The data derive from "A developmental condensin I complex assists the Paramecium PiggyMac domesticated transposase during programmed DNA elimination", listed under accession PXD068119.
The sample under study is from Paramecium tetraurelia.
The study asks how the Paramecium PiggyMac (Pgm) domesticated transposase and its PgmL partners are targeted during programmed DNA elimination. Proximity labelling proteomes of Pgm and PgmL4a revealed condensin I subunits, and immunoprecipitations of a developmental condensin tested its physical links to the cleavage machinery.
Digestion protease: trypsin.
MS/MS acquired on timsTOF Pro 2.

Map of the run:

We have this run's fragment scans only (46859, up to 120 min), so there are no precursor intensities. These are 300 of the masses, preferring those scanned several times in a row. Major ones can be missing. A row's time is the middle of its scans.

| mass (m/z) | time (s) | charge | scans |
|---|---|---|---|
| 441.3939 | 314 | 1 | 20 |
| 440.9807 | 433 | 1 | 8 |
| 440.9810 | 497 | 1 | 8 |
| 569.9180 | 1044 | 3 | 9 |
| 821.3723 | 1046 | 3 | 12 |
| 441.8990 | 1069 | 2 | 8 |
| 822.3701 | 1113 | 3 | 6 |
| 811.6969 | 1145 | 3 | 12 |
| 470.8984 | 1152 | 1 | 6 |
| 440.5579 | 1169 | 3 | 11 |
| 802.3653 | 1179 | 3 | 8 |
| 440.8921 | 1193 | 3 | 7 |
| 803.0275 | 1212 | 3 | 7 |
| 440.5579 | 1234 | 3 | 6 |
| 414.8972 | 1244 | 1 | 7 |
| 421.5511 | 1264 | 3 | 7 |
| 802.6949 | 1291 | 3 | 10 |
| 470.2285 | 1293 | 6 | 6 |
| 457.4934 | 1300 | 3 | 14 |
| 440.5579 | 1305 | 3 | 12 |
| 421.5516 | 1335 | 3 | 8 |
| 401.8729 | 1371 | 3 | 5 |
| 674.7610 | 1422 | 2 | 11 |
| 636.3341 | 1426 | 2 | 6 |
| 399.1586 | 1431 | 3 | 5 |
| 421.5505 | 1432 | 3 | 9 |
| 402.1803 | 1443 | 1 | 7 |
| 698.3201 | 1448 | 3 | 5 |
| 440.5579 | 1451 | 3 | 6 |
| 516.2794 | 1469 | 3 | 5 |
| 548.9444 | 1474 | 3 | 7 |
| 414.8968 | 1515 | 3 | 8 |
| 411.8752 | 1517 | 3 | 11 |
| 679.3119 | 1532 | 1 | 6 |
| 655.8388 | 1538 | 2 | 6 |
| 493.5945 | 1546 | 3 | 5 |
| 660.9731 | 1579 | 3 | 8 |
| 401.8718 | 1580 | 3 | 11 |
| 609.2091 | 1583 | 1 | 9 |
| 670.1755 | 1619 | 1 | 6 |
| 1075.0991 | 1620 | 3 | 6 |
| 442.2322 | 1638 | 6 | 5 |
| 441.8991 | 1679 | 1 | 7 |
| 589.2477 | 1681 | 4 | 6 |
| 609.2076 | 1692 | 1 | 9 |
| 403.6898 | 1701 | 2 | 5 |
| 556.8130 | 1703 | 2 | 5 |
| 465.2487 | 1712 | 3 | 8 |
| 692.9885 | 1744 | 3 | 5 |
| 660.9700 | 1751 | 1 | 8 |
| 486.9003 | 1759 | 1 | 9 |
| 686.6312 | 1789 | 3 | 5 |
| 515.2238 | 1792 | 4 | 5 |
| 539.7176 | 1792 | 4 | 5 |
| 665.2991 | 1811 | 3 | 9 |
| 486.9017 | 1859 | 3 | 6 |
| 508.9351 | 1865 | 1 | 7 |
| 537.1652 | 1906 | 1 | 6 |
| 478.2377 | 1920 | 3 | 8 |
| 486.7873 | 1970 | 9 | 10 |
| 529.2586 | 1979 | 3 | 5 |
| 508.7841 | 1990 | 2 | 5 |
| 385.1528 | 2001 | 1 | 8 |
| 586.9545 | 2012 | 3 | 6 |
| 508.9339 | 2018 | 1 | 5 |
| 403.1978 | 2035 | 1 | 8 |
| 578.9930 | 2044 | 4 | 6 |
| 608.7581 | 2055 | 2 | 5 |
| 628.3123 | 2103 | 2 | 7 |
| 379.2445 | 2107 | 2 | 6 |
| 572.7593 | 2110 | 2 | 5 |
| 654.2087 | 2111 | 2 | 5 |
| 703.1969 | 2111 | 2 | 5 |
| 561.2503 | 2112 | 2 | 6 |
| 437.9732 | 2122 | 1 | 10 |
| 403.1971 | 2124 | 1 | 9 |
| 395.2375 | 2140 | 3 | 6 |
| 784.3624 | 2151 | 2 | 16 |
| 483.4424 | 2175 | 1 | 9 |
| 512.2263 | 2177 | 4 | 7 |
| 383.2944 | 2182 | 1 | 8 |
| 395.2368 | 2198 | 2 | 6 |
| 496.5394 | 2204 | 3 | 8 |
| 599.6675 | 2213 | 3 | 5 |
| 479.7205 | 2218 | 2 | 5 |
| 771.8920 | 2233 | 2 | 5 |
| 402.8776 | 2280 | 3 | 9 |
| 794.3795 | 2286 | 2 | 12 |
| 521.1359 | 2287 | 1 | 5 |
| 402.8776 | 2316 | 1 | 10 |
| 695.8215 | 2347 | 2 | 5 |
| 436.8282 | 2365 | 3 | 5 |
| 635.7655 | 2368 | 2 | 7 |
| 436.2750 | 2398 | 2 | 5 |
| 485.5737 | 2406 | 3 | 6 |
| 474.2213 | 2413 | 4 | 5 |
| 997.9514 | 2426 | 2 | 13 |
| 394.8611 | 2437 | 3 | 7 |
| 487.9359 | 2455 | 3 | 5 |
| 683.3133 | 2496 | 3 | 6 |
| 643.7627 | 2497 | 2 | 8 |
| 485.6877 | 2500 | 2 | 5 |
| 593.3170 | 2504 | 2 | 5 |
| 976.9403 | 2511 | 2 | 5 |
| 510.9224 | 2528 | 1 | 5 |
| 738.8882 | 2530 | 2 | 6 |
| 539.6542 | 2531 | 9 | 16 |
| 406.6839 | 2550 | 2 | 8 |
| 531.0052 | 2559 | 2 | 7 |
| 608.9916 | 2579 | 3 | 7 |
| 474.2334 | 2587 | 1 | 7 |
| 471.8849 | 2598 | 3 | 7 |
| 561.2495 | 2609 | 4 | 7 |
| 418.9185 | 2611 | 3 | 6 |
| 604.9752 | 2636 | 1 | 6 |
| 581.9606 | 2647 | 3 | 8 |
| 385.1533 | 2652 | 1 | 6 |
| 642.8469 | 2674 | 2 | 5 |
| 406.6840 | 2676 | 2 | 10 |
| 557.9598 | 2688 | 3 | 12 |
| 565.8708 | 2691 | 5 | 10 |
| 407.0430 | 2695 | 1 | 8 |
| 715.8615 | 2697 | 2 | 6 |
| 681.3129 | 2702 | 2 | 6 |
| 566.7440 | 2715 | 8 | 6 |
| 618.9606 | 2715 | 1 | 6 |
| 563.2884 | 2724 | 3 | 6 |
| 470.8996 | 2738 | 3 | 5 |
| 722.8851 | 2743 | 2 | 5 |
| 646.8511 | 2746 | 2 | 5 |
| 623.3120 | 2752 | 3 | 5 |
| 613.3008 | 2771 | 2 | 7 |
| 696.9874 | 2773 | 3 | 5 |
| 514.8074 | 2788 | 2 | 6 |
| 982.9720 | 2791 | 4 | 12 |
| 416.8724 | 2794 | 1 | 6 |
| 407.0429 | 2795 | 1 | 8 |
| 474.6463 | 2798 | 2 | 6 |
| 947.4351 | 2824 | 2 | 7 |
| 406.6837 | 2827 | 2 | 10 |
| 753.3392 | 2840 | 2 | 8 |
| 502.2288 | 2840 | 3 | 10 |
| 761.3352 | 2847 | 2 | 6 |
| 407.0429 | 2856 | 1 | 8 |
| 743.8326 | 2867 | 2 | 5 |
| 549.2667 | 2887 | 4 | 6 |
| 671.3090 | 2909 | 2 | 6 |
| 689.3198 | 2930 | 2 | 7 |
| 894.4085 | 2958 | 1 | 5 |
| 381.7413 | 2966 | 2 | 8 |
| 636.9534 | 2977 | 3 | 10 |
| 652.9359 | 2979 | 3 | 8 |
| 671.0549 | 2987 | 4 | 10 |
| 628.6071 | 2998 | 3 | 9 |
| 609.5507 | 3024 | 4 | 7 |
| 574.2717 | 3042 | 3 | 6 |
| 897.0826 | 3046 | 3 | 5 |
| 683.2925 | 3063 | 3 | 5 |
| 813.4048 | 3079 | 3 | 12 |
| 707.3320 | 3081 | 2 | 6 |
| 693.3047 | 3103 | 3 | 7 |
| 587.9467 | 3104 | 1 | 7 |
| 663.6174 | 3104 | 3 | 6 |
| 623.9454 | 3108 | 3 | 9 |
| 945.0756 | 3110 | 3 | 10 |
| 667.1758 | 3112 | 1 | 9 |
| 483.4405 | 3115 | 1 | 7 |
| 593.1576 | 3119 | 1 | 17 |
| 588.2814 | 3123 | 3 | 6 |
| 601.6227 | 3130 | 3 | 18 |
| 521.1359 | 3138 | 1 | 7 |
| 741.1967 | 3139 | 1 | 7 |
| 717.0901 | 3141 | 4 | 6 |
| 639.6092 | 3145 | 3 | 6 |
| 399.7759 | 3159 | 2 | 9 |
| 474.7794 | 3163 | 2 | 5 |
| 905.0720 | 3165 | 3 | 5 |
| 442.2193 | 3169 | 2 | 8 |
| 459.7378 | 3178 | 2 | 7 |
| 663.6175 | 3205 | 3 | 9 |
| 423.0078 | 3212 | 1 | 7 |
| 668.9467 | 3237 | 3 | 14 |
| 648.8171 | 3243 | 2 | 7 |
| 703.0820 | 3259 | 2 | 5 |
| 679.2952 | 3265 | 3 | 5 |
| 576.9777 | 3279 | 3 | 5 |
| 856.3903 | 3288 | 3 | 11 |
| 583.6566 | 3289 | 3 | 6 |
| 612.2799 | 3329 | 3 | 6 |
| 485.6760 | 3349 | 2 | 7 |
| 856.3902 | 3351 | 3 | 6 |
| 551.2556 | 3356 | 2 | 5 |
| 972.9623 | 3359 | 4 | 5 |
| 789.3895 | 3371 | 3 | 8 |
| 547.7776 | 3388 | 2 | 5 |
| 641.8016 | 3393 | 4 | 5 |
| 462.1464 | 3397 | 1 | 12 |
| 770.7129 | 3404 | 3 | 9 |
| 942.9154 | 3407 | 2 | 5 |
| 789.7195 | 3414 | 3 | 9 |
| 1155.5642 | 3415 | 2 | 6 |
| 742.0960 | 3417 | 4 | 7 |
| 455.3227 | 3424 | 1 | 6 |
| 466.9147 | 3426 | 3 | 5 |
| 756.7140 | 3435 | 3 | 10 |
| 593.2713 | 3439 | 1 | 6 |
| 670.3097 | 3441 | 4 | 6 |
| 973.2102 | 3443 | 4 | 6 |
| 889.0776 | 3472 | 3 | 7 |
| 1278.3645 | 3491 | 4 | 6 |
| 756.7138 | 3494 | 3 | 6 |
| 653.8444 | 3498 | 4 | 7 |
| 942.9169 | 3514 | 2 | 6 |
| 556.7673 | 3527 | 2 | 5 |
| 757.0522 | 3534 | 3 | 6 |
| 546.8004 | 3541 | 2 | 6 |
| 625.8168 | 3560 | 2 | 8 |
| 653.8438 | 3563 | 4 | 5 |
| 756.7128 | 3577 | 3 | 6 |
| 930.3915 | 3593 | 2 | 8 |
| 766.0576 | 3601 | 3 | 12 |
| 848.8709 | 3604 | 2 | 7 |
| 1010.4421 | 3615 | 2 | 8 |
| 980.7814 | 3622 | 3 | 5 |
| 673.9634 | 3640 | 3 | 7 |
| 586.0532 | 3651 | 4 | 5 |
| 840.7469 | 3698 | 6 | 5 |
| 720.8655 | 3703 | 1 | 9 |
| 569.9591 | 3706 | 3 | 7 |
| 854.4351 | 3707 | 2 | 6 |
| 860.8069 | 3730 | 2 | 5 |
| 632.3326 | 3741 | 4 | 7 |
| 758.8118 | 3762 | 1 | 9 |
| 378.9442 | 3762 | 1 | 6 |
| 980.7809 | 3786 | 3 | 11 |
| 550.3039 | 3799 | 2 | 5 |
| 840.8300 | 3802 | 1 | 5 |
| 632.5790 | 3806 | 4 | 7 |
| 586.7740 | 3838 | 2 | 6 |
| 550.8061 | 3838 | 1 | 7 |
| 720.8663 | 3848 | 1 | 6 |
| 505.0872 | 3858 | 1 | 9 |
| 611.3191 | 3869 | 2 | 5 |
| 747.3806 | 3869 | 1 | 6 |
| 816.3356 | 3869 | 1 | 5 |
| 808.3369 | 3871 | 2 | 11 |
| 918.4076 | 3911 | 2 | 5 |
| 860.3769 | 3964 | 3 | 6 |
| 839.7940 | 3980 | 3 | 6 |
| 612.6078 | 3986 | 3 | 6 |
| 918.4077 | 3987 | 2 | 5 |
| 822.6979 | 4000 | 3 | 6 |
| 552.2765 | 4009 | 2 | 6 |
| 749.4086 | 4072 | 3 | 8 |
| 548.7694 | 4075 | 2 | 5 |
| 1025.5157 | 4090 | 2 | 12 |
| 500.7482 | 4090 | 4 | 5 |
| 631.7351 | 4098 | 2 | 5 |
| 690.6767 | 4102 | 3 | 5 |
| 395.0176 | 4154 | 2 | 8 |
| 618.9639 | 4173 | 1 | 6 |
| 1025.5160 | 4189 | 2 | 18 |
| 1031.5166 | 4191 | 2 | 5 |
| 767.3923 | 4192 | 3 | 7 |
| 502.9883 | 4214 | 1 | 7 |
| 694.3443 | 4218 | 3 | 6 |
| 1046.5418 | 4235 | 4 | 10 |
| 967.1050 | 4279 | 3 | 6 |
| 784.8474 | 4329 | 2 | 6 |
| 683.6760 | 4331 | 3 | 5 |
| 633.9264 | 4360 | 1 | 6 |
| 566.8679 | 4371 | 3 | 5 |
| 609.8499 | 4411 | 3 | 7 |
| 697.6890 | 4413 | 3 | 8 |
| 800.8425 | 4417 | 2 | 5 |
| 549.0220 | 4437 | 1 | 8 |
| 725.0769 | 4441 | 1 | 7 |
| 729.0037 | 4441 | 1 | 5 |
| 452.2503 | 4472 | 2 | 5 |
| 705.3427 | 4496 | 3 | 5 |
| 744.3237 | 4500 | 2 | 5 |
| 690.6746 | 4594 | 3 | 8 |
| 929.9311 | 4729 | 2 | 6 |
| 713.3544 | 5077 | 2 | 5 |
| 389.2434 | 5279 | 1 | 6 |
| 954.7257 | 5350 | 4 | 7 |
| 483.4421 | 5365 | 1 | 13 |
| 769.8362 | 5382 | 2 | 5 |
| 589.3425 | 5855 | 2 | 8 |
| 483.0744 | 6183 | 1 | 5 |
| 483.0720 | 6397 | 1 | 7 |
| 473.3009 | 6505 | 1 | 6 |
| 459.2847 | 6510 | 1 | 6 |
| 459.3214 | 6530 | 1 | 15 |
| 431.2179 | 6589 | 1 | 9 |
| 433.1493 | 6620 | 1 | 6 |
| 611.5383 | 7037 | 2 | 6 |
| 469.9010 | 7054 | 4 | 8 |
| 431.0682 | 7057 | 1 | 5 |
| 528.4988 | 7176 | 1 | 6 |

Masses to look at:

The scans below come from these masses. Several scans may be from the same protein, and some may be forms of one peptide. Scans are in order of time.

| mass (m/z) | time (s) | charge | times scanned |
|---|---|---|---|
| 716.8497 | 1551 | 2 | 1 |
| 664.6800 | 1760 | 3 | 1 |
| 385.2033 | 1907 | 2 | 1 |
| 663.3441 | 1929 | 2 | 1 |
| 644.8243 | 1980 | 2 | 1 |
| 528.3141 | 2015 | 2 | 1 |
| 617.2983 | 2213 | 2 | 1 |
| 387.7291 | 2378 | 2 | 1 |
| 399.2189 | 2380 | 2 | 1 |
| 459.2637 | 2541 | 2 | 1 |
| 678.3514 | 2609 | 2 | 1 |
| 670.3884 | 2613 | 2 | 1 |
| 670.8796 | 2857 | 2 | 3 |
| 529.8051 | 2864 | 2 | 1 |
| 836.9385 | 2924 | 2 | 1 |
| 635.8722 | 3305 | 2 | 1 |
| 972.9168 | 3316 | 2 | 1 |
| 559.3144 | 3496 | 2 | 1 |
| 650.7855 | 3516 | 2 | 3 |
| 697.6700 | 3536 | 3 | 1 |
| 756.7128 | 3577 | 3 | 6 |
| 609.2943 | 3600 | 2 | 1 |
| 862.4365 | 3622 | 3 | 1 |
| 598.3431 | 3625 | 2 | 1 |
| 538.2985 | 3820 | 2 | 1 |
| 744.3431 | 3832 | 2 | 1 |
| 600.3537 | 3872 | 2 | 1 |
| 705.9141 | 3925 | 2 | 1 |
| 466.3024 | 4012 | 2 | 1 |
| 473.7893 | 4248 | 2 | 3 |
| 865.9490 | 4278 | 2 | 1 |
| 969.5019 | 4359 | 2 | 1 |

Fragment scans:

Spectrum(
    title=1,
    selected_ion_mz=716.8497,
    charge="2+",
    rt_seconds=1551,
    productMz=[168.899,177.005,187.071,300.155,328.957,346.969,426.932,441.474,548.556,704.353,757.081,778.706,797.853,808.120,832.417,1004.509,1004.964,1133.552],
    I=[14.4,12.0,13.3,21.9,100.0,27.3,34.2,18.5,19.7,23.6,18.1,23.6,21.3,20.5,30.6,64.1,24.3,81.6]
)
Rank 1: DAIETAQESQNVK, probability 0.90
From: Clathrin heavy chain (GSPATT00038372001, A0CHK3)
Peak labels: 187.071 is b2, 300.155 is b3, 704.353 is y6, 832.417 is y7, 1004.509 is y9, 1133.552 is y10

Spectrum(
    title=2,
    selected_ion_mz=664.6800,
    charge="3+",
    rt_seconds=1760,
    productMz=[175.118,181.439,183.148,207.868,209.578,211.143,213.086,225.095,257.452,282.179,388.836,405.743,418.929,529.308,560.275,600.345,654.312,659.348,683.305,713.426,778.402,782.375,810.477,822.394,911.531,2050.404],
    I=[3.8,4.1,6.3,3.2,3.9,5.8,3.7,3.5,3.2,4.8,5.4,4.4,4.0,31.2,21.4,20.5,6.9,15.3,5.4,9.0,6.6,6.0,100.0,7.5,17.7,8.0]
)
Rank 1: QTHSSLQNGQTPLAPSAVR, probability 0.90
From: NADH:flavin oxidoreductase/NADH oxidase N-terminal domain-containing protein (GSPATT00007851001, A0CIU9)
Peak labels: 175.118 is y1, 183.148 is internal PL-CO, 211.143 is internal PL, 213.086 is b2-NH3, 225.095 is internal HS, 282.179 is internal PLA, 405.743 is y8^2, 529.308 is y5, 600.345 is y6, 654.312 is b6, 713.426 is y7, 782.375 is b7, 810.477 is y8, 911.531 is y9

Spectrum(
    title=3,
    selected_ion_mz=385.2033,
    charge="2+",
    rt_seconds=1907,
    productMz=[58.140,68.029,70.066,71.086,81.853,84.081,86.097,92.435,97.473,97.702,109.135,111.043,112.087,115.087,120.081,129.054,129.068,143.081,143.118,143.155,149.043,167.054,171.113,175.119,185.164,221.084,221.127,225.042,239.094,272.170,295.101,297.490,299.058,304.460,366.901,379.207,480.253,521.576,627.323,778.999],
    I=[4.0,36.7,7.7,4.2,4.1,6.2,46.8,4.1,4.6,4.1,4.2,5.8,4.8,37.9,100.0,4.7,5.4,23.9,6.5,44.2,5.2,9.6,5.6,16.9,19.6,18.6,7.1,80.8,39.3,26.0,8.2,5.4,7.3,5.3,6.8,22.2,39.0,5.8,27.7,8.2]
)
Rank 1: AAFTGFR, probability 0.95
From: 60S ribosomal protein L35a (GSPATT00015172001, A0DB61)
Peak labels: 112.087 is imm. R-NH3, 115.087 is a2, 120.081 is imm. F, 143.081 is b2, 175.119 is y1, 379.207 is y3, 480.253 is y4, 627.323 is y5

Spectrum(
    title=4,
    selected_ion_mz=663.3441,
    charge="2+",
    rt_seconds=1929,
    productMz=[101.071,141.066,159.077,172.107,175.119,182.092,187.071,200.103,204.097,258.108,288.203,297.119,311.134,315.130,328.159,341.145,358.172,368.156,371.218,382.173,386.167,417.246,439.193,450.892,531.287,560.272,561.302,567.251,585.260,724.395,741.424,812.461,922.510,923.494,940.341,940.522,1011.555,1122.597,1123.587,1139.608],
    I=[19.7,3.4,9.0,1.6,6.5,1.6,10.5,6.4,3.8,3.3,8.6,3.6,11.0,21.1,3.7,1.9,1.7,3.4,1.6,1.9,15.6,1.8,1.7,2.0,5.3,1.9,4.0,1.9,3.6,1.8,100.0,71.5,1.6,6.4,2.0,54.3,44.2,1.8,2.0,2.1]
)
Rank 1: GEQAQAPINEIR, probability 0.99
From: DNA/RNA-binding protein Alba-like domain-containing protein (GSPATT00000661001, A0CJI3)
Peak labels: 101.071 is imm. Q, 159.077 is a2, 172.107 is internal QA-CO, 175.119 is y1, 187.071 is b2, 200.103 is internal QA, 258.108 is internal EQ, 288.203 is y2, 297.119 is b3-H2O, 315.130 is b3, 328.159 is internal QAQ, 358.172 is a4, 368.156 is b4-H2O, 371.218 is y6^2, 386.167 is b4, 417.246 is y3, 531.287 is y4, 561.302 is y10-H2O^2, 567.251 is b6-H2O, 585.260 is b6, 724.395 is y6-NH3, 741.424 is y6, 812.461 is y7, 922.510 is y8-H2O, 923.494 is y8-NH3, 940.522 is y8, 1011.555 is y9, 1122.597 is y10-NH3, 1139.608 is y10

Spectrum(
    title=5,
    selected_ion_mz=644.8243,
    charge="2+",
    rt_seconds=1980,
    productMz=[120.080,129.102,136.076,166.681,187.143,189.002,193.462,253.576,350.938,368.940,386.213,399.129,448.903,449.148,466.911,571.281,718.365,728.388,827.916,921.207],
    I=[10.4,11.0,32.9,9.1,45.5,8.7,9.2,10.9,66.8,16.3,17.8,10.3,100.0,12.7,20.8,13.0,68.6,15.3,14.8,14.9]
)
Rank 1: QSQNIFANPGGR, probability 0.90
From: Polyadenylate-binding protein (GSPATT00004209001, A0EDH3)
Peak labels: 120.080 is imm. F, 386.213 is y4, 571.281 is b5, 718.365 is b6

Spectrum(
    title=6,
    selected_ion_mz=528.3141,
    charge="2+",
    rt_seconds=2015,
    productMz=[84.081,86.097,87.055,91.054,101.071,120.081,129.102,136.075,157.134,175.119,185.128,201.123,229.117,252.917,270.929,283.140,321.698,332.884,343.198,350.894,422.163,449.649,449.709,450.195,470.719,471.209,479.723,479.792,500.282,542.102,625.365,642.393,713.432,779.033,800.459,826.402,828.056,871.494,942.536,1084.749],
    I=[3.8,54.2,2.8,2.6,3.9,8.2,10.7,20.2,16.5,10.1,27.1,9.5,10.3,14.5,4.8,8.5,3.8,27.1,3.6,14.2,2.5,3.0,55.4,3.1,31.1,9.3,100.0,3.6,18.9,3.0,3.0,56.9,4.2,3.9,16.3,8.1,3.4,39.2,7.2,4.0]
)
Rank 1: IAASAPGTVLR, probability 0.99
From: Clathrin heavy chain (GSPATT00038372001, A0CHK3)
Peak labels: 86.097 is imm. L/I, 157.134 is a2, 175.119 is y1, 185.128 is b2, 321.698 is y6^2, 343.198 is b4, 625.365 is y6-NH3, 642.393 is y6, 713.432 is y7, 800.459 is y8, 871.494 is y9, 942.536 is y10

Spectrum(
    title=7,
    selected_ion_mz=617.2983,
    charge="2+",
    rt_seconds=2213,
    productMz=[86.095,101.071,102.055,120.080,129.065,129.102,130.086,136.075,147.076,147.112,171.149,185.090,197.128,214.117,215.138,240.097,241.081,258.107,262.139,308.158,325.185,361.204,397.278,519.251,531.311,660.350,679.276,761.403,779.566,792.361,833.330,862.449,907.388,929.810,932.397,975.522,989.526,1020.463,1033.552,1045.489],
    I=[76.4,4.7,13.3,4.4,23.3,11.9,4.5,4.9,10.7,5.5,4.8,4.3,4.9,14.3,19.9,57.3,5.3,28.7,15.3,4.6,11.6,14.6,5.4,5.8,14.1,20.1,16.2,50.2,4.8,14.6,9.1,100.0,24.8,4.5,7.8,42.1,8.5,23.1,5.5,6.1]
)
Rank 1: VNLDLC(+57.02)ESQR, probability 0.99
From: Polyadenylate-binding protein (GSPATT00004209001, A0EDH3)
Peak labels: 86.095 is imm. L/I, 101.071 is imm. Q, 102.055 is imm. E, 214.117 is b2, 519.251 is y4, 679.276 is y5, 792.361 is y6, 907.388 is y7, 1020.463 is y8
Probable second peptide in the scan: EQITTEGLVDK, charge 2, m/z 616.82; its peaks: 147.112 is y1, 258.107 is b2, 262.139 is y2, 361.204 is y3, 531.311 is y5, 660.350 is y6, 761.403 is y7, 862.449 is y8, 975.522 is y9

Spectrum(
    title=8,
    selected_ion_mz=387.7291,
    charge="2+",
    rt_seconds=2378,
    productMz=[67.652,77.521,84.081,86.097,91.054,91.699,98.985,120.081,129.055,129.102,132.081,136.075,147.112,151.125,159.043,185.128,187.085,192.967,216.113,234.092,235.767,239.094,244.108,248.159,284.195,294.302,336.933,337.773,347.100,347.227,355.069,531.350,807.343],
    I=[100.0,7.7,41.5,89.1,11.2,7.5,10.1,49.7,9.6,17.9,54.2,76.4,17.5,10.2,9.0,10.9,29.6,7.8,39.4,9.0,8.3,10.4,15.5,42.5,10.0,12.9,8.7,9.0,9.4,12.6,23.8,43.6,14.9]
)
Rank 1: GWALVTK, probability 0.60; alternatively another sequence or form, probability 0.40
From: NADH:flavin oxidoreductase/NADH oxidase N-terminal domain-containing protein (GSPATT00007851001, A0CIU9), if the peptide is right
Peak labels: 84.081 is imm. K-NH3, 86.097 is imm. L/I, 129.102 is y1-H2O, 147.112 is y1, 216.113 is a2, 244.108 is b2, 248.159 is y2, 284.195 is internal ALV, 347.227 is y3, 531.350 is y5

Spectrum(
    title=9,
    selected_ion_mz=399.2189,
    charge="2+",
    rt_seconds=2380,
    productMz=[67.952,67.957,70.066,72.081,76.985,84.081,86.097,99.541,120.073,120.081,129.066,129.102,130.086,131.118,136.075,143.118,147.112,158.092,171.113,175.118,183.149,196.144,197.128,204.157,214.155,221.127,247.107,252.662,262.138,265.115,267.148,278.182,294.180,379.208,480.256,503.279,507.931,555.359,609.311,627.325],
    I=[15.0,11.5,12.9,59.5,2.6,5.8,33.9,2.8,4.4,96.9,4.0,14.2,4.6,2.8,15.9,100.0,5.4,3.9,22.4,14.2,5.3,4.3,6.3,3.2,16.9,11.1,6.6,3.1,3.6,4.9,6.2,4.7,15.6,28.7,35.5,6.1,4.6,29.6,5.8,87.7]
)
Rank 1: AVFTGFR, probability 0.60; alternatively another sequence or form, probability 0.40
From: a variant or close relative of 60S ribosomal protein L35a (GSPATT00015172001, A0DB61), if the peptide is right
Peak labels: 72.081 is imm. V, 120.081 is imm. F, 143.118 is a2, 158.092 is y1-NH3, 171.113 is b2, 175.118 is y1, 379.208 is y3, 480.256 is y4, 609.311 is y5-H2O, 627.325 is y5

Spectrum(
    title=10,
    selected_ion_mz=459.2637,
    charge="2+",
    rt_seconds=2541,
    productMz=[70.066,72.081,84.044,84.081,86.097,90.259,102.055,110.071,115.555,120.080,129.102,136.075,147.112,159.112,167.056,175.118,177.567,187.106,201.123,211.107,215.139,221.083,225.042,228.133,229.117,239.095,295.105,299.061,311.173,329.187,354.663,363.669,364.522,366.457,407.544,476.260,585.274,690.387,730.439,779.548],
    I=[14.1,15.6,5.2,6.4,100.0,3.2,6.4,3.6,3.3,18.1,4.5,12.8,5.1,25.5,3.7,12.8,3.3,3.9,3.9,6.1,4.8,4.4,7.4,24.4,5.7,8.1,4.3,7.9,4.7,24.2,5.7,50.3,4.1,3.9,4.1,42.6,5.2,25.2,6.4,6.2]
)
Rank 1: LNTIFPGR, probability 0.95
From: NADH:flavin oxidoreductase/NADH oxidase N-terminal domain-containing protein (GSPATT00007851001, A0CIU9)
Peak labels: 70.066 is imm. P, 86.097 is imm. L/I, 120.080 is imm. F, 175.118 is y1, 211.107 is b2-NH3, 215.139 is internal TI, 228.133 is b2, 311.173 is b3-H2O, 476.260 is y4, 690.387 is y6

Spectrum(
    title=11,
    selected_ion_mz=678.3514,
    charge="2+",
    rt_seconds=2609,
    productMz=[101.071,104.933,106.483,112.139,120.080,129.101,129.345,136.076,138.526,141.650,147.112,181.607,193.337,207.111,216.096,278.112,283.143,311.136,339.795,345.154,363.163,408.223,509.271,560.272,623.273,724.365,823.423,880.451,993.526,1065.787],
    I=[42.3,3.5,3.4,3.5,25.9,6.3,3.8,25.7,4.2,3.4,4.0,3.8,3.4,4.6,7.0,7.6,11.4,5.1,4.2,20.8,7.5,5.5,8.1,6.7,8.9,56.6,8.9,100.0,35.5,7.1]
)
Rank 1: FSQLGVSQTNFK, probability 0.99
From: Clathrin heavy chain (GSPATT00038372001, A0CHK3)
Peak labels: 101.071 is imm. Q, 120.080 is imm. F, 129.101 is y1-H2O, 147.112 is y1, 207.111 is a2, 216.096 is internal SQ, 345.154 is b3-H2O, 363.163 is b3, 408.223 is y3, 509.271 is y4, 724.365 is y6, 823.423 is y7, 880.451 is y8, 993.526 is y9

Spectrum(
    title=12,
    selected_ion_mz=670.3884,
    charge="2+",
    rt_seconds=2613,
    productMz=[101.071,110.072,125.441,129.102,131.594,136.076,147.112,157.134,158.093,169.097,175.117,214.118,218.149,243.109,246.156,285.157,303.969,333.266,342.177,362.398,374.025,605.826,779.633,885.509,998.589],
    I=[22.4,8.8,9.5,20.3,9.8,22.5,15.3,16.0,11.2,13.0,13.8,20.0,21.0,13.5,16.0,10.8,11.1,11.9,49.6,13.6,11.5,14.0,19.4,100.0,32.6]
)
Rank 1: VNQINNINLVAK, probability 0.90
From: Ribosomal eL28/Mak16 domain-containing protein (GSPATT00017032001, A0DHZ4)
Peak labels: 101.071 is imm. Q, 129.102 is y1-H2O, 147.112 is y1, 214.118 is b2, 218.149 is y2, 243.109 is internal NQ, 342.177 is b3, 885.509 is y8, 998.589 is y9

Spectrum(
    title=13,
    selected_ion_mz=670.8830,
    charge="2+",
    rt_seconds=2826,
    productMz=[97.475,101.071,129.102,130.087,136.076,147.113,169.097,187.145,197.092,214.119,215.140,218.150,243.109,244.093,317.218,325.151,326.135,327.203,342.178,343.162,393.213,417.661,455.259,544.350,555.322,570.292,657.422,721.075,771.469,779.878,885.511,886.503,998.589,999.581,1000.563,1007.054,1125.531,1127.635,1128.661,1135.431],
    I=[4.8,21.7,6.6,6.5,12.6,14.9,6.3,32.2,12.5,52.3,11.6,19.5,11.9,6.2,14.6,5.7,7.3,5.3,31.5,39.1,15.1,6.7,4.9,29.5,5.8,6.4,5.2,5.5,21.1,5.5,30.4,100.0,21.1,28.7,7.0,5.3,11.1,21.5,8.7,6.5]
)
Relative to scan 12, this peptide measures about 0.99 Da heavier. The peaks in common include that scan's b2, b3, y1 and y2. Moved by the same mass: that scan's y8 to 886.503, y9 to 999.581.
Rank 1: VNQIN(+0.98)NINLVAK, probability 0.75; alternatively VNQ(+0.98)INNINLVAK, probability 0.25
From: Ribosomal eL28/Mak16 domain-containing protein (GSPATT00017032001, A0DHZ4)
Peak labels (best match): 101.071 is imm. Q, 129.102 is y1-H2O, 130.087 is y1-NH3, 147.113 is y1, 197.092 is b2-NH3, 214.119 is b2, 218.150 is y2, 243.109 is internal NQ, 317.218 is y3, 325.151 is b3-NH3, 327.203 is internal NLV, 342.178 is b3, 343.162 is internal IN(+0.98)N, 455.259 is b4, 544.350 is y5, 570.292 is b5, 657.422 is y6, 771.469 is y7, 886.503 is y8, 999.581 is y9, 1127.635 is y10

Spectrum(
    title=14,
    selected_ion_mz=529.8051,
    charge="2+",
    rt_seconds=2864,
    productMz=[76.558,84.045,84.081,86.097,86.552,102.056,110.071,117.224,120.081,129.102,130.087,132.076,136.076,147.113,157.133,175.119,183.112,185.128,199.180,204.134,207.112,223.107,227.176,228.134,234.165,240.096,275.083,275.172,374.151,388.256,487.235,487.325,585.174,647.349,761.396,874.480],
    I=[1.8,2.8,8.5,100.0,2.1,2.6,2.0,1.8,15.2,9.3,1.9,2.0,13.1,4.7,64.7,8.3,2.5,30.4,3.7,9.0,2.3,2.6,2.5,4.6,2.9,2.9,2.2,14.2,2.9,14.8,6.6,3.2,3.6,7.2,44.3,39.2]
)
Rank 1: AIINC(+57.02)VLAGK, probability 0.99
From: ATP-dependent DNA helicase (GSPATT00035858001, A0C7G1)
Peak labels: 84.081 is imm. K-NH3, 86.097 is imm. L/I, 129.102 is y1-H2O, 130.087 is y1-NH3, 147.113 is y1, 157.133 is a2, 185.128 is b2, 199.180 is internal II-CO, 204.134 is y2, 227.176 is internal II, 228.134 is internal IN, 275.083 is internal NC(+57.02), 275.172 is y3, 374.151 is internal NC(+57.02)V, 388.256 is y4, 487.235 is internal INC(+57.02)V, 487.325 is y5, 647.349 is y6, 761.396 is y7, 874.480 is y8

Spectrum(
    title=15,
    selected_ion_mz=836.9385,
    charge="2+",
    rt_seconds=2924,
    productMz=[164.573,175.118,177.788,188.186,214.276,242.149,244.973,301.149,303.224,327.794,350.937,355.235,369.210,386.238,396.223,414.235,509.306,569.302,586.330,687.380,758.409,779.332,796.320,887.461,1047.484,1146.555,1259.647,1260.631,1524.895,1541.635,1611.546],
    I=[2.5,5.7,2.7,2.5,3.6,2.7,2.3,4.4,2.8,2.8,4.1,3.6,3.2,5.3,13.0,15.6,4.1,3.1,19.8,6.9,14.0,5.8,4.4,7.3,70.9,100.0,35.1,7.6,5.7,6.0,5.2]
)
Rank 1: ATAGLIVC(+57.02)EATPVSQR, probability 0.99
From: NADH:flavin oxidoreductase/NADH oxidase N-terminal domain-containing protein (GSPATT00007851001, A0CIU9)
Peak labels: 175.118 is y1, 242.149 is internal AGL, 301.149 is b4, 355.235 is internal AGLI, 369.210 is internal ATPV, 386.238 is a5, 396.223 is b5-H2O, 414.235 is b5, 509.306 is b6-H2O, 569.302 is y5-NH3, 586.330 is y5, 687.380 is y6, 758.409 is y7, 887.461 is y8, 1047.484 is y9, 1146.555 is y10, 1259.647 is y11

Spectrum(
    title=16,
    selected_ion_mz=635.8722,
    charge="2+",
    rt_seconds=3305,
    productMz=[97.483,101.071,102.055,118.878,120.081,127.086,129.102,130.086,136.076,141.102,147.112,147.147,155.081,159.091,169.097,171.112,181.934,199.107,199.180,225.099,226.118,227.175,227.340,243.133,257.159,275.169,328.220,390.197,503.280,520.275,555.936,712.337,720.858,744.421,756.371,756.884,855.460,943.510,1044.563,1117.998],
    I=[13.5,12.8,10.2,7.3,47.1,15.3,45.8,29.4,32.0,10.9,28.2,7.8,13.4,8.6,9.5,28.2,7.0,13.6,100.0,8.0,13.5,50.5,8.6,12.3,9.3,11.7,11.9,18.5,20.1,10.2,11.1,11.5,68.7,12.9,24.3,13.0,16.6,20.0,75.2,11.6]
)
Rank 1: LLTAQQILDQK, probability 0.99
From: ATP-dependent DNA helicase (GSPATT00035858001, A0C7G1)
Peak labels: 101.071 is imm. Q, 129.102 is y1-H2O, 130.086 is y1-NH3, 147.112 is y1, 199.180 is a2, 227.175 is b2, 257.159 is y2-H2O, 275.169 is y2, 328.220 is b3, 390.197 is y3, 503.280 is y4, 744.421 is y6, 855.460 is y7-NH3, 943.510 is y8, 1044.563 is y9

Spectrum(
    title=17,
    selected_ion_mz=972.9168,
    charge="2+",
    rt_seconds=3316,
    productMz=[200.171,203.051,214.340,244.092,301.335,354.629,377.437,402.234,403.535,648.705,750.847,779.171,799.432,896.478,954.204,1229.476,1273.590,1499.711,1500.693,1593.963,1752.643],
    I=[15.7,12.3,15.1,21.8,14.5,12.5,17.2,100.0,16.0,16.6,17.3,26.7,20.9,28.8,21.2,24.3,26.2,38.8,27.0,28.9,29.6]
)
Rank 1: NESDPENFQDFGYPASK, probability 0.60; alternatively another sequence or form, probability 0.40
From: NADH:flavin oxidoreductase/NADH oxidase N-terminal domain-containing protein (GSPATT00007851001, A0CIU9), if the peptide is right
Peak labels: 244.092 is b2, 402.234 is y4, 1273.590 is y11

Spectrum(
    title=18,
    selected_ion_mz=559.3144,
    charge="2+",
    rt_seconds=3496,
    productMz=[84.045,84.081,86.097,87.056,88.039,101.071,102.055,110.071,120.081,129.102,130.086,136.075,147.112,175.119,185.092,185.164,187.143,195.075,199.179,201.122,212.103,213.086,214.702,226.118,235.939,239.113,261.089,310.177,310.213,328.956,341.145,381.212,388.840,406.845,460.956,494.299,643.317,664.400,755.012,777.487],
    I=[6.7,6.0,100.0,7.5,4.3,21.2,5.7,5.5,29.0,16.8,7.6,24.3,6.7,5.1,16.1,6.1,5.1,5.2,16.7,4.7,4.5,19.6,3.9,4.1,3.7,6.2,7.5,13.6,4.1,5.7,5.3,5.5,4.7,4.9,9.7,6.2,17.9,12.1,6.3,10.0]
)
Rank 1: DPQLAVLAYK, probability 0.95
From: Clathrin heavy chain (GSPATT00038372001, A0CHK3)
Peak labels: 84.045 is imm. Q-NH3, 84.081 is imm. K-NH3, 86.097 is imm. L/I, 88.039 is a1, 101.071 is imm. Q, 129.102 is y1-H2O, 130.086 is y1-NH3, 136.075 is imm. Y, 147.112 is y1, 185.092 is a2, 195.075 is b2-H2O, 213.086 is b2, 226.118 is internal PQ, 310.177 is y2, 341.145 is b3, 381.212 is y3, 494.299 is y4, 664.400 is y6, 777.487 is y7

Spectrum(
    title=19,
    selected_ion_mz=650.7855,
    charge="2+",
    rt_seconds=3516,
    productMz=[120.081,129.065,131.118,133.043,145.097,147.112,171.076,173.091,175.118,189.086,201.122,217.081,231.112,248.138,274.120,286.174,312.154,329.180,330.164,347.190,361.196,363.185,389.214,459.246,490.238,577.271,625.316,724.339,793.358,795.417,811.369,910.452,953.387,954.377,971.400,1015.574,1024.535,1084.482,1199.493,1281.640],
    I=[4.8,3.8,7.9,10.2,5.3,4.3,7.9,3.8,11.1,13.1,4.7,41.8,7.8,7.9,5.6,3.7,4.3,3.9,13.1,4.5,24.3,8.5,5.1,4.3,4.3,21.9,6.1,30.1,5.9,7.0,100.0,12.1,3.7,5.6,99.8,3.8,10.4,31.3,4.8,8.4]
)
Rank 1: TDLC(+57.02)SFSEWR, probability 0.99
From: Large ribosomal subunit protein eL24-related N-terminal domain-containing protein (GSPATT00038066001, A0CFQ8)
Peak labels: 120.081 is imm. F, 133.043 is imm. C(cam), 175.118 is y1, 189.086 is a2, 217.081 is b2, 274.120 is internal LC(+57.02), 312.154 is b3-H2O, 330.164 is b3, 361.196 is y2, 490.238 is y3, 577.271 is y4, 724.339 is y5, 793.358 is y6-H2O, 811.369 is y6, 953.387 is y7-H2O, 954.377 is y7-NH3, 971.400 is y7, 1084.482 is y8
Probable second peptide in the scan: QFLDGIYVSEK, charge 2, m/z 649.84; its peaks: 147.112 is y1, 363.185 is y3, 389.214 is b3, 625.316 is y5, 795.417 is y7, 910.452 is y8

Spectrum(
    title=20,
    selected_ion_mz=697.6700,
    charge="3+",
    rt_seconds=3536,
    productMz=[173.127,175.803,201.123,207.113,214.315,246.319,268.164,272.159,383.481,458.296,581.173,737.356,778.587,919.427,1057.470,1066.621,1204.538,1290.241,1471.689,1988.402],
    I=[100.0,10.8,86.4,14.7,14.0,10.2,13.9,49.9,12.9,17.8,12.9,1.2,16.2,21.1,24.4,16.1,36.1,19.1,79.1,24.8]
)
Rank 1: SLAYGGAPGIFNDAHTEGWK, probability 0.90
From: NADH:flavin oxidoreductase/NADH oxidase N-terminal domain-containing protein (GSPATT00007851001, A0CIU9)
Peak labels: 173.127 is a2, 201.123 is b2, 268.164 is internal PGI, 272.159 is b3, 1057.470 is y9, 1204.538 is y10, 1471.689 is b15

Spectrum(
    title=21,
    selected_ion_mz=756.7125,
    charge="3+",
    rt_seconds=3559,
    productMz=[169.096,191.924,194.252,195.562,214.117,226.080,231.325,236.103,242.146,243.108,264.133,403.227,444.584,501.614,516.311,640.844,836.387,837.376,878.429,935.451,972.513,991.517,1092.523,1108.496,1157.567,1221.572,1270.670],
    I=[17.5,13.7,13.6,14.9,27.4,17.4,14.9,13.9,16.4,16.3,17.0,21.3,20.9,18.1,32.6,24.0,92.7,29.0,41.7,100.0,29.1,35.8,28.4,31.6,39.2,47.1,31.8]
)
Rank 1: no confident match

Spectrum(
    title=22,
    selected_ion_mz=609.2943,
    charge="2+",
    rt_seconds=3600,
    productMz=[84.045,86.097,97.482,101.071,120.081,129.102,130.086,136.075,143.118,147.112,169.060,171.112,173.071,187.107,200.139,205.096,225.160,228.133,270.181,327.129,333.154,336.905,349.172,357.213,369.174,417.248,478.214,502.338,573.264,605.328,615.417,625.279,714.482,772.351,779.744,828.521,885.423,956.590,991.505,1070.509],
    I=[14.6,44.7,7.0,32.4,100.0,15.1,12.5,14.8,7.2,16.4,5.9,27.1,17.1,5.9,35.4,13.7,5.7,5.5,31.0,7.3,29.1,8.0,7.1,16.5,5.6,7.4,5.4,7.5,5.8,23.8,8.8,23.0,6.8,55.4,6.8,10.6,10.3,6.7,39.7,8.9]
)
Rank 1: FGQIFFESDK, probability 0.99
From: Clathrin heavy chain (GSPATT00038372001, A0CHK3)
Peak labels: 84.045 is imm. E-H2O, 86.097 is imm. L/I, 101.071 is imm. Q, 120.081 is imm. F, 129.102 is y1-H2O, 130.086 is y1-NH3, 147.112 is y1, 205.096 is b2, 333.154 is b3, 349.172 is y3, 478.214 is y4, 625.279 is y5, 772.351 is y6, 885.423 is y7, 1070.509 is y9

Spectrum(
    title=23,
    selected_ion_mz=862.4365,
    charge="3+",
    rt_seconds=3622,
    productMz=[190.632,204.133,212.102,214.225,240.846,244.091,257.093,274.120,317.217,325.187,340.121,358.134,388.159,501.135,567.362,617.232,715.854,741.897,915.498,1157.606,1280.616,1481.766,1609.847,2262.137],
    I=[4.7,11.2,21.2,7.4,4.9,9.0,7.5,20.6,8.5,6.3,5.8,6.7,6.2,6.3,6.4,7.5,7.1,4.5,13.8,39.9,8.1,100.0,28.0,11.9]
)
Rank 1: IC(+57.02)NENVFVGAPNINQGQYHIIGK, probability 0.90
From: Clathrin heavy chain (GSPATT00038372001, A0CHK3)
Peak labels: 204.133 is y2, 212.102 is internal PN, 244.091 is internal NE, 274.120 is b2, 317.217 is y3, 325.187 is internal PNI, 340.121 is internal NEN-H2O, 358.134 is internal NEN, 388.159 is b3, 567.362 is y5, 915.498 is y8, 1157.606 is y10, 1481.766 is y13, 1609.847 is y15

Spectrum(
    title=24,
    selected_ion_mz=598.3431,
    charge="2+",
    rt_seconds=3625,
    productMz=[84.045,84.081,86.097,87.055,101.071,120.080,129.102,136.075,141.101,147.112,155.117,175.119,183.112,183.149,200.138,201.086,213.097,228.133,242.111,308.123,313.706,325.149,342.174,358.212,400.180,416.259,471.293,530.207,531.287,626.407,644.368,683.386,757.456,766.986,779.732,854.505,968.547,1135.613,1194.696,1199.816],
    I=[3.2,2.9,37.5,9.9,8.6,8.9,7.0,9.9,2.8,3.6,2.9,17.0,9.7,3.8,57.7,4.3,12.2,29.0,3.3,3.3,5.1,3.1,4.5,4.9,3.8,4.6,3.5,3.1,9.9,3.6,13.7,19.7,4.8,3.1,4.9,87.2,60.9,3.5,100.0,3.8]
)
Rank 1: NINPLLDQLR, probability 0.99
From: ATP-dependent DNA helicase (GSPATT00035858001, A0C7G1)
Peak labels: 84.045 is imm. Q-NH3, 86.097 is imm. L/I, 87.055 is a1, 101.071 is imm. Q, 175.119 is y1, 200.138 is a2, 228.133 is b2, 325.149 is b3-NH3, 342.174 is b3, 416.259 is y3, 531.287 is y4, 644.368 is y5, 757.456 is y6, 854.505 is y7, 968.547 is y8

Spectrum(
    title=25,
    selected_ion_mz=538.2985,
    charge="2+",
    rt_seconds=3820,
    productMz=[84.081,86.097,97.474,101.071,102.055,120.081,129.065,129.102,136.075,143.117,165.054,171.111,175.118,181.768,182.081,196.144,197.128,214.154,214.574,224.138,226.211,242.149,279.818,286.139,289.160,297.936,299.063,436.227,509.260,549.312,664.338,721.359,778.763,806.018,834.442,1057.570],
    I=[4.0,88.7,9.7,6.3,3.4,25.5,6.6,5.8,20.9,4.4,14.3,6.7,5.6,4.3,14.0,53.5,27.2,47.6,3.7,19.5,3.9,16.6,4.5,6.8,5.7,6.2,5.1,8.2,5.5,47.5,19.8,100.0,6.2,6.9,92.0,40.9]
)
Rank 1: QILGDLFNR, probability 0.99
From: ATP-dependent DNA helicase (GSPATT00035858001, A0C7G1)
Peak labels: 86.097 is imm. L/I, 101.071 is a1, 120.081 is imm. F, 143.117 is internal LG-CO, 171.111 is internal LG, 175.118 is y1, 214.154 is a2, 224.138 is b2-H2O, 242.149 is b2, 286.139 is internal LGD, 289.160 is y2, 436.227 is y3, 549.312 is y4, 664.338 is y5, 721.359 is y6, 834.442 is y7

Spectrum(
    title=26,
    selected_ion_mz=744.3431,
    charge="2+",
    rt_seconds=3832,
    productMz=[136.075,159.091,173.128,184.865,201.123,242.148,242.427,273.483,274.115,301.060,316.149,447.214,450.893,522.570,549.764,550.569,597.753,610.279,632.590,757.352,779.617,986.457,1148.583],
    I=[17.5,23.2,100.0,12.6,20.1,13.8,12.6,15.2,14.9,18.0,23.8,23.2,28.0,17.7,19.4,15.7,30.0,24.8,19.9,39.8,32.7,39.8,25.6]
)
Rank 1: SIDWGTAFYGDQK, probability 0.99
From: NADH:flavin oxidoreductase/NADH oxidase N-terminal domain-containing protein (GSPATT00007851001, A0CIU9)
Peak labels: 136.075 is imm. Y, 159.091 is imm. W, 173.128 is a2, 201.123 is b2, 316.149 is b3, 447.214 is y4, 610.279 is y5, 757.352 is y6, 986.457 is y9

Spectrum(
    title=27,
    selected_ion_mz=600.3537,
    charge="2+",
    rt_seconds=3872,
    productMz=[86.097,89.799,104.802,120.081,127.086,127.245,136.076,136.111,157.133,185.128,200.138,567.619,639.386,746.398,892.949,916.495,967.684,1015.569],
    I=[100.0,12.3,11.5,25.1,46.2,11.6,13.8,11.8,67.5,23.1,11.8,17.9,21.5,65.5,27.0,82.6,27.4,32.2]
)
Rank 1: AIVGISLEEIR, probability 0.90
From: Large ribosomal subunit protein eL24-related N-terminal domain-containing protein (GSPATT00038066001, A0CFQ8)
Peak labels: 86.097 is imm. L/I, 157.133 is a2, 185.128 is b2, 746.398 is y6, 916.495 is y8, 1015.569 is y9

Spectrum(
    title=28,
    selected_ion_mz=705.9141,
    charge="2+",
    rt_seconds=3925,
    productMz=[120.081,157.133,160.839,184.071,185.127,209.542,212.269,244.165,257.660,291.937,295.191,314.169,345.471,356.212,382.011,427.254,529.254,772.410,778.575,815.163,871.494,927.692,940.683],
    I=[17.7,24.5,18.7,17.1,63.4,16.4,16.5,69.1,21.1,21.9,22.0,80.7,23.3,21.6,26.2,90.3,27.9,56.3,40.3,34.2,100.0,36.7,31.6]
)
Rank 1: AIELLVGTQEIPK, probability 0.99
From: DNA/RNA-binding protein Alba-like domain-containing protein (GSPATT00000661001, A0CJI3)
Peak labels: 157.133 is a2, 185.127 is b2, 244.165 is y2, 314.169 is b3, 427.254 is b4, 772.410 is y7, 871.494 is y8

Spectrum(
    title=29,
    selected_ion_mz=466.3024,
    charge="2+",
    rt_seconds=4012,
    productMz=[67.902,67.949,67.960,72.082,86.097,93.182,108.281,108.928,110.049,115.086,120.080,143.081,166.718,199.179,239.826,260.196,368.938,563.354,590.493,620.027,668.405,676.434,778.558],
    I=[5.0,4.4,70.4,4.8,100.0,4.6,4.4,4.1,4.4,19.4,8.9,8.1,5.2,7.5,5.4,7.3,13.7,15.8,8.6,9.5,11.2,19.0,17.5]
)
Rank 1: AAILFGVLK, probability 0.99
From: Transmembrane protein (GSPATT00036034001, A0C7Y6)
Peak labels: 72.082 is imm. V, 86.097 is imm. L/I, 115.086 is a2, 120.080 is imm. F, 143.081 is b2, 260.196 is y2, 563.354 is y5, 676.434 is y6

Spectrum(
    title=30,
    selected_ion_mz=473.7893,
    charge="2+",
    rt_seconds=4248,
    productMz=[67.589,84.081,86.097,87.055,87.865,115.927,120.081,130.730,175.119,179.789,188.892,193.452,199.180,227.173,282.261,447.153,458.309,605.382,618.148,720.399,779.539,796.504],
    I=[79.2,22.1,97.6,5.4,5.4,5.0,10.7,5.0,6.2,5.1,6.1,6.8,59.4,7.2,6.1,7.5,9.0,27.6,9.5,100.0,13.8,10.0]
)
Rank 1: LIDFGLIR, probability 0.95
From: Protein kinase domain-containing protein (GSPATT00038854001, A0CQY1)
Peak labels: 86.097 is imm. L/I, 120.081 is imm. F, 175.119 is y1, 199.180 is a2, 227.173 is b2, 458.309 is y4, 605.382 is y5, 720.399 is y6

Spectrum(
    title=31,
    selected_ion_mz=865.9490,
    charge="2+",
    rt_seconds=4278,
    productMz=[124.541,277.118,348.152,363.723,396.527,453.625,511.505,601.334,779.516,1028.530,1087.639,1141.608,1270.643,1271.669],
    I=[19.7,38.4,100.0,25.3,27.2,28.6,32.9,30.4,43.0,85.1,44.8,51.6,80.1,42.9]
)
Rank 1: FEAIELC(+57.02)GPILQQGR, probability 0.90
From: Clathrin heavy chain (GSPATT00038372001, A0CHK3)
Peak labels: 277.118 is b2, 348.152 is b3, 601.334 is y5, 1028.530 is y9, 1141.608 is y10, 1270.643 is y11

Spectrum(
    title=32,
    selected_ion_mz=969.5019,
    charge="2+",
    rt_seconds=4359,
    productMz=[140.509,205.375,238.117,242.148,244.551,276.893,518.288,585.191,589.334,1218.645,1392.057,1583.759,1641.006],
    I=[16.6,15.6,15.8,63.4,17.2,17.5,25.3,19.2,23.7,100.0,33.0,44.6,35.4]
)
Rank 1: IGAISYDPSGQFLAIGSNK, probability 0.90
From: Pre-mRNA-processing factor 19 (GSPATT00021473001, A0DXT2)
Peak labels: 242.148 is b3, 518.288 is y5, 589.334 is y6, 1218.645 is y12, 1583.759 is y15

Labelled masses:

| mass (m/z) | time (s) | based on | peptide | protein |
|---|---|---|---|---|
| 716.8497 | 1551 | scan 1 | DAIETAQESQNVK | Clathrin heavy chain (A0CHK3) |
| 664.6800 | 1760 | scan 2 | QTHSSLQNGQTPLAPSAVR | NADH:flavin oxidoreductase/NADH oxidase N-terminal domain-containing protein (A0CIU9) |
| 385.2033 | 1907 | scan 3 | AAFTGFR | 60S ribosomal protein L35a (A0DB61) |
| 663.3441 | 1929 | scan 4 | GEQAQAPINEIR | DNA/RNA-binding protein Alba-like domain-containing protein (A0CJI3) |
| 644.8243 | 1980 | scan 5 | QSQNIFANPGGR | Polyadenylate-binding protein (A0EDH3) |
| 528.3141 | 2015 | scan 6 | IAASAPGTVLR | Clathrin heavy chain (A0CHK3) |
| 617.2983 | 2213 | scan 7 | VNLDLC(+57.02)ESQR | Polyadenylate-binding protein (A0EDH3) |
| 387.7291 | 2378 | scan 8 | GWALVTK (uncertain) | NADH:flavin oxidoreductase/NADH oxidase N-terminal domain-containing protein (A0CIU9), if the peptide is right |
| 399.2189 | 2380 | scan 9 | AVFTGFR (uncertain) | a variant or close relative of 60S ribosomal protein L35a (A0DB61), if the peptide is right |
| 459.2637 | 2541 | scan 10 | LNTIFPGR | NADH:flavin oxidoreductase/NADH oxidase N-terminal domain-containing protein (A0CIU9) |
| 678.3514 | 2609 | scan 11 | FSQLGVSQTNFK | Clathrin heavy chain (A0CHK3) |
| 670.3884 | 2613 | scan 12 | VNQINNINLVAK | Ribosomal eL28/Mak16 domain-containing protein (A0DHZ4) |
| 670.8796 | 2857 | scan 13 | VNQIN(+0.98)NINLVAK (site uncertain) | Ribosomal eL28/Mak16 domain-containing protein (A0DHZ4) |
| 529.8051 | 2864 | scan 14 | AIINC(+57.02)VLAGK | ATP-dependent DNA helicase (A0C7G1) |
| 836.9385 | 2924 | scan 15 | ATAGLIVC(+57.02)EATPVSQR | NADH:flavin oxidoreductase/NADH oxidase N-terminal domain-containing protein (A0CIU9) |
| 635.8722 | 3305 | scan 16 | LLTAQQILDQK | ATP-dependent DNA helicase (A0C7G1) |
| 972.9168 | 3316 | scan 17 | NESDPENFQDFGYPASK (uncertain) | NADH:flavin oxidoreductase/NADH oxidase N-terminal domain-containing protein (A0CIU9), if the peptide is right |
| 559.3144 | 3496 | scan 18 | DPQLAVLAYK | Clathrin heavy chain (A0CHK3) |
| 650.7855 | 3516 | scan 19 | TDLC(+57.02)SFSEWR | Large ribosomal subunit protein eL24-related N-terminal domain-containing protein (A0CFQ8) |
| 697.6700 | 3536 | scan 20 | SLAYGGAPGIFNDAHTEGWK | NADH:flavin oxidoreductase/NADH oxidase N-terminal domain-containing protein (A0CIU9) |
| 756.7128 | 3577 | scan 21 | unlabelled | - |
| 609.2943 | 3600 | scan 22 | FGQIFFESDK | Clathrin heavy chain (A0CHK3) |
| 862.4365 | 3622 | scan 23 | IC(+57.02)NENVFVGAPNINQGQYHIIGK | Clathrin heavy chain (A0CHK3) |
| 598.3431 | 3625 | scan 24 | NINPLLDQLR | ATP-dependent DNA helicase (A0C7G1) |
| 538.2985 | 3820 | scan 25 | QILGDLFNR | ATP-dependent DNA helicase (A0C7G1) |
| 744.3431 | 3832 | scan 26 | SIDWGTAFYGDQK | NADH:flavin oxidoreductase/NADH oxidase N-terminal domain-containing protein (A0CIU9) |
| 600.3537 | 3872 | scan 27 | AIVGISLEEIR | Large ribosomal subunit protein eL24-related N-terminal domain-containing protein (A0CFQ8) |
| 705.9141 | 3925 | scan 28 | AIELLVGTQEIPK | DNA/RNA-binding protein Alba-like domain-containing protein (A0CJI3) |
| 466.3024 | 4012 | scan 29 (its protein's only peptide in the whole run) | AAILFGVLK | Transmembrane protein (A0C7Y6) (rests on one peptide) |
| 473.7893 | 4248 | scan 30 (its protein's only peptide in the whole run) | LIDFGLIR | Protein kinase domain-containing protein (A0CQY1) (rests on one peptide) |
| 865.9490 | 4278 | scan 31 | FEAIELC(+57.02)GPILQQGR | Clathrin heavy chain (A0CHK3) |
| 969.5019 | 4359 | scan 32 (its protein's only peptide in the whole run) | IGAISYDPSGQFLAIGSNK | Pre-mRNA-processing factor 19 (A0DXT2) (rests on one peptide) |

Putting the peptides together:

- Scans 1, 6, 11, 18, 22, 23 and 31: 7 peptides of Clathrin heavy chain (GSPATT00038372001, A0CHK3). These scans cover residues 15-36, 311-333, 400-410, 435-449, 905-914 and 1531-1543 of its 1690 residues.
- Scans 2, 10, 15, 20 and 26: 5 peptides of NADH:flavin oxidoreductase/NADH oxidase N-terminal domain-containing protein (GSPATT00007851001, A0CIU9). These scans cover residues 85-104, 127-145, 365-377, 438-453 and 603-610 of its 760 residues. Scans 8 and 17 may belong here too.
- Scans 4 and 28: 2 peptides of DNA/RNA-binding protein Alba-like domain-containing protein (GSPATT00000661001, A0CJI3). These scans cover residues 13-24 and 38-50 of its 290 residues.
- Scans 5 and 7: 2 peptides of Polyadenylate-binding protein (GSPATT00004209001, A0EDH3). These scans cover residues 272-281 and 456-467 of its 627 residues.
- Scans 14, 16, 24 and 25: 4 peptides of ATP-dependent DNA helicase (GSPATT00035858001, A0C7G1). These scans cover residues 97-106, 166-176, 195-203 and 538-547 of its 889 residues.
- Scans 19 and 27: 2 peptides of Large ribosomal subunit protein eL24-related N-terminal domain-containing protein (GSPATT00038066001, A0CFQ8). These scans cover residues 5-14 and 83-93 of its 162 residues.